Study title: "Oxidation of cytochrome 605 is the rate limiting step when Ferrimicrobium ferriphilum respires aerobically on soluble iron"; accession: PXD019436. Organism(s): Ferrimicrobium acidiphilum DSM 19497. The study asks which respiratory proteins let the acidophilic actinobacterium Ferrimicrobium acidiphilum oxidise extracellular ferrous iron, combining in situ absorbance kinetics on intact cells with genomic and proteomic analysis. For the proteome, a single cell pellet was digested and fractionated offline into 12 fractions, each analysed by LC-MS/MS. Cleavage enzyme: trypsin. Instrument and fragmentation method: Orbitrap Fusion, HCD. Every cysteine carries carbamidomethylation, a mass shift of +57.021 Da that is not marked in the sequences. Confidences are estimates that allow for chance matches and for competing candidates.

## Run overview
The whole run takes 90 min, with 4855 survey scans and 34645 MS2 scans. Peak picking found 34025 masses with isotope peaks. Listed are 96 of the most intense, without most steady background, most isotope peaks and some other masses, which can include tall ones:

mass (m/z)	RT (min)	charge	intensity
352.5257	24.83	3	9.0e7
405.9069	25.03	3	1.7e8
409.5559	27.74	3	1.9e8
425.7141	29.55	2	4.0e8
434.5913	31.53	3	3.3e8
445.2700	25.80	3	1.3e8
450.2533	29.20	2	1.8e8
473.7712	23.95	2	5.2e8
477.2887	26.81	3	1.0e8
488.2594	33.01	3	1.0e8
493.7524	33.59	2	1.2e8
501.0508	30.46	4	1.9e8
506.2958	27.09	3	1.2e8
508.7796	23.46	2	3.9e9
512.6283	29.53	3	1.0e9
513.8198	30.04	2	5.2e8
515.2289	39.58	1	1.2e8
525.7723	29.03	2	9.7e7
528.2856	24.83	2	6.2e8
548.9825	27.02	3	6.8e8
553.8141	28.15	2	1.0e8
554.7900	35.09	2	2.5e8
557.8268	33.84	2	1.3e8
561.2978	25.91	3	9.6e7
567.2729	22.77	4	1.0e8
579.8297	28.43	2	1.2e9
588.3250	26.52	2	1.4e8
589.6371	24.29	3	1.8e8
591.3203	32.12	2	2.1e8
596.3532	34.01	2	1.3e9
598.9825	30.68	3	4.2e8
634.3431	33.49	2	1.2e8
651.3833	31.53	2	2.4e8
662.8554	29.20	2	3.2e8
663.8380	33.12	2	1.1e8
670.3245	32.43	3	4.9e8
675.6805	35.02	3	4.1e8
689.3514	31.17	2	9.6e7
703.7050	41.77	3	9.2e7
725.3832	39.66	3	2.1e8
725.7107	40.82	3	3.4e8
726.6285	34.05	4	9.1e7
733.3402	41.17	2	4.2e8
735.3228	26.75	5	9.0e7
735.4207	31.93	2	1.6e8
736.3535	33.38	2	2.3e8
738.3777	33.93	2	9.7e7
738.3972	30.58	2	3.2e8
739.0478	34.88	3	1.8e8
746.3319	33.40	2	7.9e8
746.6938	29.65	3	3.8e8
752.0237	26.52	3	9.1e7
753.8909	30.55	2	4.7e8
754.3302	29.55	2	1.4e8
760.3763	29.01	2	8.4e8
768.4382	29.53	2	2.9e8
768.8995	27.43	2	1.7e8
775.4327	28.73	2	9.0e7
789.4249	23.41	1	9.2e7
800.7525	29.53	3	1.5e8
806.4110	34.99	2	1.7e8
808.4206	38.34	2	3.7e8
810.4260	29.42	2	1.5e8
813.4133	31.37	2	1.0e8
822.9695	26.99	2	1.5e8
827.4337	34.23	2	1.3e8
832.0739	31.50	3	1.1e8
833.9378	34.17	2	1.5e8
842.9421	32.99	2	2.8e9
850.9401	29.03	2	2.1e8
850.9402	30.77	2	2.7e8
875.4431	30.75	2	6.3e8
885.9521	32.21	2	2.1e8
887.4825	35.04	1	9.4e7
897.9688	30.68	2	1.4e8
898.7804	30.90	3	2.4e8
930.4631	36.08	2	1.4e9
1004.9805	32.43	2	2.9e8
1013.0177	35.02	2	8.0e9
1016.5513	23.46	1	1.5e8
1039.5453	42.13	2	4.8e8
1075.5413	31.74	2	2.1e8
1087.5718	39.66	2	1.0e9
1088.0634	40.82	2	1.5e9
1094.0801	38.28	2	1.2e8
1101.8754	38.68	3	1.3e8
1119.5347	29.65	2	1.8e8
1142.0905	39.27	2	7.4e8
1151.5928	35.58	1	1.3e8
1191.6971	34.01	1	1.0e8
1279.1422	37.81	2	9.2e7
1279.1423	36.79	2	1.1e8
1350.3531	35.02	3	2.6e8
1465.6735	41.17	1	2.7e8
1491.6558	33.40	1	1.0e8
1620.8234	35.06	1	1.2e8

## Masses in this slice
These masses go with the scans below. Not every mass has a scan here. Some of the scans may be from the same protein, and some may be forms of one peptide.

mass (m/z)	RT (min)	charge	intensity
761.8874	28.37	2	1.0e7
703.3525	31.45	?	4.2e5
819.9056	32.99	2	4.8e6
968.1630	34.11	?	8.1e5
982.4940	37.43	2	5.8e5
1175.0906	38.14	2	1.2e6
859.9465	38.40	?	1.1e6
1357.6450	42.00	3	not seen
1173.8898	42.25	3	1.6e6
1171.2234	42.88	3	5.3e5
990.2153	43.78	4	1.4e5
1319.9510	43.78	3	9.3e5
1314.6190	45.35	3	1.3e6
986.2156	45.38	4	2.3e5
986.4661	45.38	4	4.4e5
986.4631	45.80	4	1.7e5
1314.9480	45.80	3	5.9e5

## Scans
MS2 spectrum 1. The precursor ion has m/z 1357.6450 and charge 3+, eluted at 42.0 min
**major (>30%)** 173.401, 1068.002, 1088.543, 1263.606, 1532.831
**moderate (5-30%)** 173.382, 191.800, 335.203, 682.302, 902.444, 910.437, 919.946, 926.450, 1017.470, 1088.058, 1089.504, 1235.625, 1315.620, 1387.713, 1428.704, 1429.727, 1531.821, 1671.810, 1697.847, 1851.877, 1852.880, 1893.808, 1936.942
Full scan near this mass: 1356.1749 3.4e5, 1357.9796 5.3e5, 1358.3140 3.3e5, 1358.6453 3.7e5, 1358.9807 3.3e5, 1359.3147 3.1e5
Top hit: KAIMDAASGGYGLIDGTDTVPADPYYLNLANEYSYN(+0.98)VK - very low, 25% or KAIMDAASGGYGLIDGTDTVPADPYYLNLAN(+0.98)EYSYNVK - very low, 25%
The peaks do not settle the modification site.
Source protein: Heme-binding protein A (hbpA, A0A0D8FTQ9), if the peptide is right
Annotation for the leading candidate:
1017.470	y8
1315.620	y11
1428.704	y12
1851.877	y15
926.450	y15^2+
1068.002	y18^2+
902.444	b10
1235.625	b13
1936.942	b20
910.437	b19-H2O^2+
1852.880	y15 isotope

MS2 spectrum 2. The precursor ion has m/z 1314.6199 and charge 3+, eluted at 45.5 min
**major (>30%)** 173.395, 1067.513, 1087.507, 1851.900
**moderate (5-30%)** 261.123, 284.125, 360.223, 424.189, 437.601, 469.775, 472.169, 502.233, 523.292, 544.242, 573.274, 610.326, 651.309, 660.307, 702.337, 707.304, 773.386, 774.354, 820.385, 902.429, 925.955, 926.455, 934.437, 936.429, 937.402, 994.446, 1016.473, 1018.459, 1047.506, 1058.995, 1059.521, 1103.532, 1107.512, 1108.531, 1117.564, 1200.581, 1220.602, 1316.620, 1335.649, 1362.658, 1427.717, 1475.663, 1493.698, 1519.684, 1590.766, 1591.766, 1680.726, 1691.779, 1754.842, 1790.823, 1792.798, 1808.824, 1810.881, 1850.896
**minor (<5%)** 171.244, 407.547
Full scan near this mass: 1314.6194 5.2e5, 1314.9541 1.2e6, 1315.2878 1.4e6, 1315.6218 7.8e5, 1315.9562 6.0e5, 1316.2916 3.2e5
Top hit: AIMDAASGGYGLIDGTDTVPADPYYLNLANEYSYNVK - high, 99%
Source protein: Heme-binding protein A (hbpA, A0A0D8FTQ9)
Annotation:
360.223	y3
523.292	y4
610.326	y5
773.386	y6
902.429	y7
1016.473	y8
1087.507	y9
1200.581	y10
1427.717	y12
1590.766	y13
1850.896	y15
925.955	y15^2+
1067.513	y18^2+
502.233	b5
573.274	b6
660.307	b7
774.354	b9
937.402	b10
994.446	b11
1107.512	b12
1220.602	b13
1335.649	b14
1493.698	b16
1808.824	b19
1058.995	y18-NH3^2+
1108.531	y19-NH3^2+
1475.663	b16-H2O
1691.779	b18-H2O
1790.823	b19-H2O
261.123	internal PY
284.125	internal PAD
424.189	internal PYY
544.242	internal PADPY
707.304	internal PADPYY
926.455	y15^2+ isotope
1591.766	y13 isotope
1851.900	y15 isotope

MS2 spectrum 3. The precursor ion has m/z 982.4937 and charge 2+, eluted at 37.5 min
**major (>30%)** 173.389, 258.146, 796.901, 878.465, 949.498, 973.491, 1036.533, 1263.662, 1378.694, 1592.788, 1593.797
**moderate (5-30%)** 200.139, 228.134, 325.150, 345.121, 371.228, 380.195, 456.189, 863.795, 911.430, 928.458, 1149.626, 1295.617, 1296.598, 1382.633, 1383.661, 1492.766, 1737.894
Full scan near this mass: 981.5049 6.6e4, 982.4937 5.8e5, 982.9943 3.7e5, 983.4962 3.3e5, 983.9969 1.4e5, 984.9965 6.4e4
Top hit: QVNMIDNLSAPSDATLFK - fairly high, 90%
Source protein: Heme-binding protein A (hbpA, A0A0D8FTQ9)
Annotation:
878.465	y8
949.498	y9
1036.533	y10
1149.626	y11
1263.662	y12
1378.694	y13
228.134	b2
928.458	b8
325.150	b3-NH3
456.189	b4-NH3
911.430	b8-NH3
200.139	a2
973.491	p-H2O^2+

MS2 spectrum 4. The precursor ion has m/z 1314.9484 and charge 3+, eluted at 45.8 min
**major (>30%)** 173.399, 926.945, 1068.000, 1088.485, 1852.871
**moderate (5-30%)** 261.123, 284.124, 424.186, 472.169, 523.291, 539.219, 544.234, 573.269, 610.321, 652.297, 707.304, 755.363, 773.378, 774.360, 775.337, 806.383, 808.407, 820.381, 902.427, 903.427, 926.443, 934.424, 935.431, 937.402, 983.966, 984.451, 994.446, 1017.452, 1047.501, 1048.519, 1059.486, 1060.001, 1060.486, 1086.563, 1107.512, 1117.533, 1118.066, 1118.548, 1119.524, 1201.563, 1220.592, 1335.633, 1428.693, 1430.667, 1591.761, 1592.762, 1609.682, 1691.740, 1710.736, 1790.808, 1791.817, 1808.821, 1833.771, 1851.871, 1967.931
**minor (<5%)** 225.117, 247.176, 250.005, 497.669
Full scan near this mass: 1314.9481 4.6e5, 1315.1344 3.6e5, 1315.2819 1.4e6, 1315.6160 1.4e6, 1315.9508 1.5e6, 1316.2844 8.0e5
Relative to scan 2, this peptide measures about 0.99 Da heavier. The peaks in common include that scan's b12, b13, b14, b19, y4, y5, y6 and y7. Moved by the same mass: scan 2's y8 to 1017.452, y9 to 1088.485, y10 to 1201.563, y12 to 1428.693, y13 to 1591.761.
Top hit: AIMDAASGGYGLIDGTDTVPADPYYLNLAN(+0.98)EYSYNVK - high, 99%
Source protein: Heme-binding protein A (hbpA, A0A0D8FTQ9)
Annotation:
523.291	y4
610.321	y5
773.378	y6
902.427	y7
1017.452	y8
1088.485	y9
1201.563	y10
1428.693	y12
1591.761	y13
1851.871	y15
926.443	y15^2+
983.966	y16^2+
1068.000	y18^2+
1117.533	y19^2+
573.269	b6
774.360	b9
937.402	b10
994.446	b11
1107.512	b12
1220.592	b13
1335.633	b14
1808.821	b19
755.363	y6-H2O
1059.486	y18-NH3^2+
1691.740	b18-H2O
1790.808	b19-H2O
261.123	internal PY
284.124	internal PAD
424.186	internal PYY
707.304	internal PADPYY
903.427	y7 isotope
926.945	y15^2+ isotope
1592.762	y13 isotope
1791.817	b19-H2O isotope
1852.871	y15 isotope

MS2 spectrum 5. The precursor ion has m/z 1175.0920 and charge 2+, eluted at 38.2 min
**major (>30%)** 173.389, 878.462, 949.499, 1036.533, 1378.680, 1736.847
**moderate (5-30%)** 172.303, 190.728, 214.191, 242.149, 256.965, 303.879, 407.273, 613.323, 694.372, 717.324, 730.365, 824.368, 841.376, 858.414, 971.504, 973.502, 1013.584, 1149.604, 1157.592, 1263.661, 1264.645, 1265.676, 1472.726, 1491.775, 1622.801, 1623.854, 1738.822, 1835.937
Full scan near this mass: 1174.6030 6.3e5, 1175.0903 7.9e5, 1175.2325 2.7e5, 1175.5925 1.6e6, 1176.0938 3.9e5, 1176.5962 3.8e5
Against scan 3, this peptide measures about 385.20 Da heavier. The peaks in common include that scan's y8, y9, y10, y11, y12 and y13. Shifted by that mass: that scan's b2 to 613.323 (b6 here).
Top hit: LQSGQVNMIDNLSAPSDATLFK - high, 99%
Source protein: Heme-binding protein A (hbpA, A0A0D8FTQ9)
Annotation:
407.273	y3
694.372	y6
878.462	y8
949.499	y9
1036.533	y10
1149.604	y11
1263.661	y12
1378.680	y13
1491.775	y14
1622.801	y15
1736.847	y16
1835.937	y17
242.149	b2
613.323	b6
858.414	b8
971.504	b9
973.502	y18-H2O^2+
841.376	b8-NH3

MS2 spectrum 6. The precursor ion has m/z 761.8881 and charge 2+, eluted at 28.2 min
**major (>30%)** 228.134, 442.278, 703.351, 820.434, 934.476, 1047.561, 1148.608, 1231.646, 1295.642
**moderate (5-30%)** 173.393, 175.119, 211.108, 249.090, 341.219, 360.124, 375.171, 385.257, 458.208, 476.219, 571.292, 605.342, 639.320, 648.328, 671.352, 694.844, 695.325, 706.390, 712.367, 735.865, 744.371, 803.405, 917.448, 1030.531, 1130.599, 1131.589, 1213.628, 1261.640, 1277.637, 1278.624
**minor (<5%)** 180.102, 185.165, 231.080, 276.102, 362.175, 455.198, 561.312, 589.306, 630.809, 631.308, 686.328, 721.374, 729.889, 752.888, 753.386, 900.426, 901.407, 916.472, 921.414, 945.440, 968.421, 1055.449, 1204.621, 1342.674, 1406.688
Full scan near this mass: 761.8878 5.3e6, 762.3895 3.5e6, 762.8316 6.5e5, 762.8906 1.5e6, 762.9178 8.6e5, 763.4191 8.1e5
Top hit: VQM(+15.99)TLNNTYGPLR - high, 99%
Source protein: Heme-binding protein A (hbpA, A0A0D8FTQ9)
Annotation:
175.119	y1
385.257	y3
442.278	y4
605.342	y5
706.390	y6
820.434	y7
934.476	y8
1047.561	y9
1148.608	y10
1295.642	y11
648.328	y11^2+
228.134	b2
375.171	b3
476.219	b4
589.306	b5
703.351	b6
803.405	y7-NH3
916.472	y8-H2O
917.448	y8-NH3
1030.531	y9-NH3
1130.599	y10-H2O
1131.589	y10-NH3
1231.646	y11-CH4SO
1277.637	y11-H2O
1278.624	y11-NH3
639.320	y11-H2O^2+
1406.688	y12-NH3
211.108	b2-NH3
458.208	b4-H2O
571.292	b5-H2O
753.386	b7-CH4SO
900.426	b8-H2O
901.407	b8-NH3
561.312	a5
729.889	p-CH4SO^2+
752.888	p-H2O^2+
231.080	internal M(+15.99)T-H2O
249.090	internal M(+15.99)T
276.102	internal QM(+15.99)
362.175	internal M(+15.99)TL

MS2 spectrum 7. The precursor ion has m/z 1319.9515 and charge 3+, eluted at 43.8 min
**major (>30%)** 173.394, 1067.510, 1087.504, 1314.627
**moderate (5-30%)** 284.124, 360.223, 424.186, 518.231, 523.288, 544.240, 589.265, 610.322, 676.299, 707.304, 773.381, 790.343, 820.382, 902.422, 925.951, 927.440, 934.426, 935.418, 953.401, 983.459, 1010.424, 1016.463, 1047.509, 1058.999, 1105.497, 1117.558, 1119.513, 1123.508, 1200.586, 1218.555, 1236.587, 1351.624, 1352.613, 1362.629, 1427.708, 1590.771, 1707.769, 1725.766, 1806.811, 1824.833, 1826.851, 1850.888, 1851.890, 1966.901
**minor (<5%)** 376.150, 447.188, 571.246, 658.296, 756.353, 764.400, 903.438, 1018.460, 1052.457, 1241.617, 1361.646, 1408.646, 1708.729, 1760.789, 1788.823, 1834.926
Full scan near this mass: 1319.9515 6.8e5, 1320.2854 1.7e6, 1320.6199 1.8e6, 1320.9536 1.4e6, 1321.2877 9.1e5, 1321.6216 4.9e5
Against scan 2, the neutral mass is about 15.99 Da heavier. Shared peaks include that scan's y8, y9, y10, y12, y13, y15, y15^2+ and y18^2+. Moved by the same mass: scan 2's b5 to 518.231, b6 to 589.265, b7 to 676.299, b9 to 790.343, b10 to 953.401.
Top hit: AIM(+15.99)DAASGGYGLIDGTDTVPADPYYLNLANEYSYNVK - high, 99%
Source protein: Heme-binding protein A (hbpA, A0A0D8FTQ9)
Annotation:
360.223	y3
523.288	y4
610.322	y5
773.381	y6
902.422	y7
1016.463	y8
1087.504	y9
1200.586	y10
1314.627	y11
1427.708	y12
1590.771	y13
1850.888	y15
925.951	y15^2+
983.459	y16^2+
1067.510	y18^2+
1361.646	y24^2+
447.188	b4
518.231	b5
589.265	b6
676.299	b7
790.343	b9
953.401	b10
1010.424	b11
1123.508	b12
1236.587	b13
1351.624	b14
1408.646	b15
1725.766	b18
1824.833	b19
756.353	y6-NH3
1058.999	y18-NH3^2+
1352.613	y24-H2O^2+
571.246	b6-H2O
658.296	b7-H2O
1105.497	b12-H2O
1707.769	b18-H2O
1806.811	b19-H2O
284.124	internal PAD
376.150	internal IM(+15.99)D
424.186	internal PYY
544.240	internal PADPY
707.304	internal PADPYY
764.400	internal PYYLNL
1851.890	y15 isotope

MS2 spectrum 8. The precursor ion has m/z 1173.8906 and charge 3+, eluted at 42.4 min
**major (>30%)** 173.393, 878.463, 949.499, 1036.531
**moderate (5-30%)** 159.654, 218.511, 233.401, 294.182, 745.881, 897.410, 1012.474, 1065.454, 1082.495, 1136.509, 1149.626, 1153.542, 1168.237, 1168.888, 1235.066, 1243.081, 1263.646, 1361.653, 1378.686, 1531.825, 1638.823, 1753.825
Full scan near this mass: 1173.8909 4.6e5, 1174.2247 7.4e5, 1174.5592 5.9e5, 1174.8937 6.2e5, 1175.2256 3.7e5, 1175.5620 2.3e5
Top hit: YFSNANSLNAALQ(+0.98)SGQVN(+0.98)M(+15.99)IDNLSAPSDATLFK - very low, 35% or YFSNANSLNAALQSGQ(+0.98)VN(+0.98)M(+15.99)IDNLSAPSDATLFK - very low, 35% or YFSNANSLNAALQ(+0.98)SGQ(+0.98)VNM(+15.99)IDNLSAPSDATLFK - very low, 10%
The peaks do not settle the modification site.
Source protein: Heme-binding protein A (hbpA, A0A0D8FTQ9), if the peptide is right
Annotation for the leading candidate:
294.182	y2
878.463	y8
949.499	y9
1036.531	y10
1149.626	y11
1263.646	y12
1378.686	y13
1638.823	y15
1753.825	y16
897.410	b8
1082.495	b10
1153.542	b11
1361.653	y13-NH3
1065.454	b10-NH3
1136.509	b11-NH3

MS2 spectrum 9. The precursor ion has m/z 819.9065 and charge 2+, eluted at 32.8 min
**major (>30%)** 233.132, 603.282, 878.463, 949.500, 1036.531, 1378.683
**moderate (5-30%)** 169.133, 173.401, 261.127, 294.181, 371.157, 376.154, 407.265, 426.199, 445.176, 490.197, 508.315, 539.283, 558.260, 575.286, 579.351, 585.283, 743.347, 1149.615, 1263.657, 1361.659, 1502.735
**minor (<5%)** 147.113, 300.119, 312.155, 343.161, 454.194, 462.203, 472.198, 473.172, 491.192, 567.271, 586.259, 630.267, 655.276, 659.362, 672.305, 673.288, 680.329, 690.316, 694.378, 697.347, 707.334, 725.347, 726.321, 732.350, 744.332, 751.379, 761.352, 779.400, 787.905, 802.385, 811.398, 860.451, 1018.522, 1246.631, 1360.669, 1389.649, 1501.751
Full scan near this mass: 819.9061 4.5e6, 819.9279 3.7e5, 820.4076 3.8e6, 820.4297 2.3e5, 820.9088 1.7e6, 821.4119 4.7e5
Compared with scan 3, the neutral mass is about 325.17 Da lighter. Recurring here: that scan's y8, y9, y10, y11, y12 and y13. Shifted by that mass: scan 3's b8 to 603.282 (b5 here).
Top hit: M(+15.99)IDNLSAPSDATLFK - high, 99%
Source protein: Heme-binding protein A (hbpA, A0A0D8FTQ9)
Annotation:
147.113	y1
294.181	y2
407.265	y3
508.315	y4
579.351	y5
694.378	y6
878.463	y8
949.500	y9
1036.531	y10
1149.615	y11
1263.657	y12
1378.683	y13
261.127	b2
376.154	b3
490.197	b4
603.282	b5
690.316	b6
761.352	b7
860.451	y8-H2O
1018.522	y10-H2O
1246.631	y12-NH3
1360.669	y13-H2O
1361.659	y13-NH3
312.155	b3-CH4SO
426.199	b4-CH4SO
473.172	b4-NH3
539.283	b5-CH4SO
586.259	b5-NH3
672.305	b6-H2O
673.288	b6-NH3
697.347	b7-CH4SO
743.347	b7-H2O
233.132	a2
462.203	a4
575.286	a5
787.905	p-CH4SO^2+
811.398	p-NH3^2+
300.119	internal PSD
343.161	internal IDN
371.157	internal APSD

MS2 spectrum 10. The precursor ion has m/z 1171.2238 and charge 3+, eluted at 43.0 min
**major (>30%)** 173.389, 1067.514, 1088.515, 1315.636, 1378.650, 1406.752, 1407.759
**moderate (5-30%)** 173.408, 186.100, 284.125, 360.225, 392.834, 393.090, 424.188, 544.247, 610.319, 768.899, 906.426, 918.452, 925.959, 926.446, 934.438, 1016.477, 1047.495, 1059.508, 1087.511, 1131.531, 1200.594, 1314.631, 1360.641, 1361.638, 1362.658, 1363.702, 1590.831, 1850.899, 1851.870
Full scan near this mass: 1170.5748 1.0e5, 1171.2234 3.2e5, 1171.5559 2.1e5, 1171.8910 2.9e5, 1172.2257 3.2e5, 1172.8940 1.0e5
Against scan 2, this peptide measures about 430.19 Da lighter. Recurring here: scan 2's y3, y5, y8, y9, y10, y15, y15^2+ and y18^2+. Shifted by that mass: that scan's b19 to 1378.650 (b15 here).
Top hit: AASGGYGLIDGTDTVPADPYYLNLANEYSYNVK - fairly high, 90%
Source protein: Heme-binding protein A (hbpA, A0A0D8FTQ9)
Annotation:
360.225	y3
610.319	y5
1016.477	y8
1087.511	y9
1200.594	y10
1314.631	y11
1850.899	y15
925.959	y15^2+
1067.514	y18^2+
1361.638	y24^2+
1378.650	b15
1360.641	b15-H2O
284.125	internal PAD
424.188	internal PYY
1088.515	y9 isotope
1315.636	y11 isotope

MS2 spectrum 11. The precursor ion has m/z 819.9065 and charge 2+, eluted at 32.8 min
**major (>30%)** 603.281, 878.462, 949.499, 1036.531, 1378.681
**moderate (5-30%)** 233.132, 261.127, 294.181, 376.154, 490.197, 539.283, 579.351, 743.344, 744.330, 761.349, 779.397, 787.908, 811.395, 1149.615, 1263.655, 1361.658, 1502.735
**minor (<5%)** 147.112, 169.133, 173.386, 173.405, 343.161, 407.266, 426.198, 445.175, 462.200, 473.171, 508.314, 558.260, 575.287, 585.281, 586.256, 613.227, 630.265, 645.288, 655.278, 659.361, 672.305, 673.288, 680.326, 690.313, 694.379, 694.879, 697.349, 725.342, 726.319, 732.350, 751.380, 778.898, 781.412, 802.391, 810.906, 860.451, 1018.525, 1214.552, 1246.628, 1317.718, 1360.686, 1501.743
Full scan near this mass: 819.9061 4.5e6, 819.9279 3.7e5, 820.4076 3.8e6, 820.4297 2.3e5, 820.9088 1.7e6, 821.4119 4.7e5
The same precursor as scan 9 and at about the same time. Shared peaks include scan 9's y5, y6, y8, y9, y10, y11, y12 and y13.
Top hit: M(+15.99)IDNLSAPSDATLFK - high, 99%
Source protein: Heme-binding protein A (hbpA, A0A0D8FTQ9)
Annotation:
147.112	y1
294.181	y2
407.266	y3
508.314	y4
579.351	y5
694.379	y6
781.412	y7
878.462	y8
949.499	y9
1036.531	y10
1149.615	y11
1263.655	y12
1378.681	y13
261.127	b2
376.154	b3
490.197	b4
603.281	b5
690.313	b6
761.349	b7
860.451	y8-H2O
1018.525	y10-H2O
1246.628	y12-NH3
1360.686	y13-H2O
1361.658	y13-NH3
426.198	b4-CH4SO
473.171	b4-NH3
539.283	b5-CH4SO
586.256	b5-NH3
672.305	b6-H2O
673.288	b6-NH3
697.349	b7-CH4SO
743.344	b7-H2O
744.330	b7-NH3
233.132	a2
462.200	a4
575.287	a5
787.908	p-CH4SO^2+
810.906	p-H2O^2+
811.395	p-NH3^2+
343.161	internal IDN

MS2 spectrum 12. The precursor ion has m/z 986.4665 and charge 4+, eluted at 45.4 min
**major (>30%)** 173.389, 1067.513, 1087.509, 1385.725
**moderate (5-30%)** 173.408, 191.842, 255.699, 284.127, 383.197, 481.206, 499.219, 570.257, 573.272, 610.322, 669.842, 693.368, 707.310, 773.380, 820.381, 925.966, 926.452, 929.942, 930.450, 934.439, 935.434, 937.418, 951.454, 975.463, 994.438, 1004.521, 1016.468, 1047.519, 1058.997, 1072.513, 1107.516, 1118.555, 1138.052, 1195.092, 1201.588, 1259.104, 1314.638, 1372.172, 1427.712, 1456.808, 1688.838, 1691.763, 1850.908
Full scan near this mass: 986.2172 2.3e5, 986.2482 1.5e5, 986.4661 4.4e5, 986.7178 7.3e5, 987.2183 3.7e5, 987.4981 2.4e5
Top hit: AIMDAASGGYGLIDGTDTVPADPYYLNLANEYSYNVK picked at isotope +1 - fairly high, 90%
Source protein: Heme-binding protein A (hbpA, A0A0D8FTQ9)
Annotation:
610.322	y5
773.380	y6
1016.468	y8
1087.509	y9
1314.638	y11
1427.712	y12
1850.908	y15
925.966	y15^2+
1067.513	y18^2+
573.272	b6
937.418	b10
994.438	b11
1107.516	b12
1058.997	y18-NH3^2+
1691.763	b18-H2O
284.127	internal PAD
383.197	internal VPAD
707.310	internal PADPYY

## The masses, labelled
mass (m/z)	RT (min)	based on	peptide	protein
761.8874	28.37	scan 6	VQM(+15.99)TLNNTYGPLR	hbpA
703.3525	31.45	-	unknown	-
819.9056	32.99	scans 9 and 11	M(+15.99)IDNLSAPSDATLFK	hbpA
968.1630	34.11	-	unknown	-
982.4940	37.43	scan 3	QVNMIDNLSAPSDATLFK	hbpA
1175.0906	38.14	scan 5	LQSGQVNMIDNLSAPSDATLFK	hbpA
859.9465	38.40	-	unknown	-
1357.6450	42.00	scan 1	KAIMDAASGGYGLIDGTDTVPADPYYLNLANEYSYN(+0.98)VK (only a guess)	hbpA, if the peptide is right
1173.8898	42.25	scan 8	YFSNANSLNAALQ(+0.98)SGQVN(+0.98)M(+15.99)IDNLSAPSDATLFK (only a guess)	hbpA, if the peptide is right
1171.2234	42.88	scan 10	AASGGYGLIDGTDTVPADPYYLNLANEYSYNVK	hbpA
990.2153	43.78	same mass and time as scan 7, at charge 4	AIM(+15.99)DAASGGYGLIDGTDTVPADPYYLNLANEYSYNVK	hbpA
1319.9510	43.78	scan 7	AIM(+15.99)DAASGGYGLIDGTDTVPADPYYLNLANEYSYNVK	hbpA
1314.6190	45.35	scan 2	AIMDAASGGYGLIDGTDTVPADPYYLNLANEYSYNVK	hbpA
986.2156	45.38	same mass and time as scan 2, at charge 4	AIMDAASGGYGLIDGTDTVPADPYYLNLANEYSYNVK	hbpA
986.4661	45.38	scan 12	AIMDAASGGYGLIDGTDTVPADPYYLNLANEYSYNVK picked at isotope +1	hbpA
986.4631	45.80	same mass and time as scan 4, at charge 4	AIMDAASGGYGLIDGTDTVPADPYYLNLAN(+0.98)EYSYNVK	hbpA
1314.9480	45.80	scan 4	AIMDAASGGYGLIDGTDTVPADPYYLNLAN(+0.98)EYSYNVK	hbpA

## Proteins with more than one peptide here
- Scans 2, 3, 4, 5, 6, 7, 9, 10, 11 and 12: 6 peptides of Heme-binding protein A (hbpA, A0A0D8FTQ9). These scans cover residues 245-266, 282-294 and 310-346 of its 525 residues. Scans 1 and 8 may belong here too.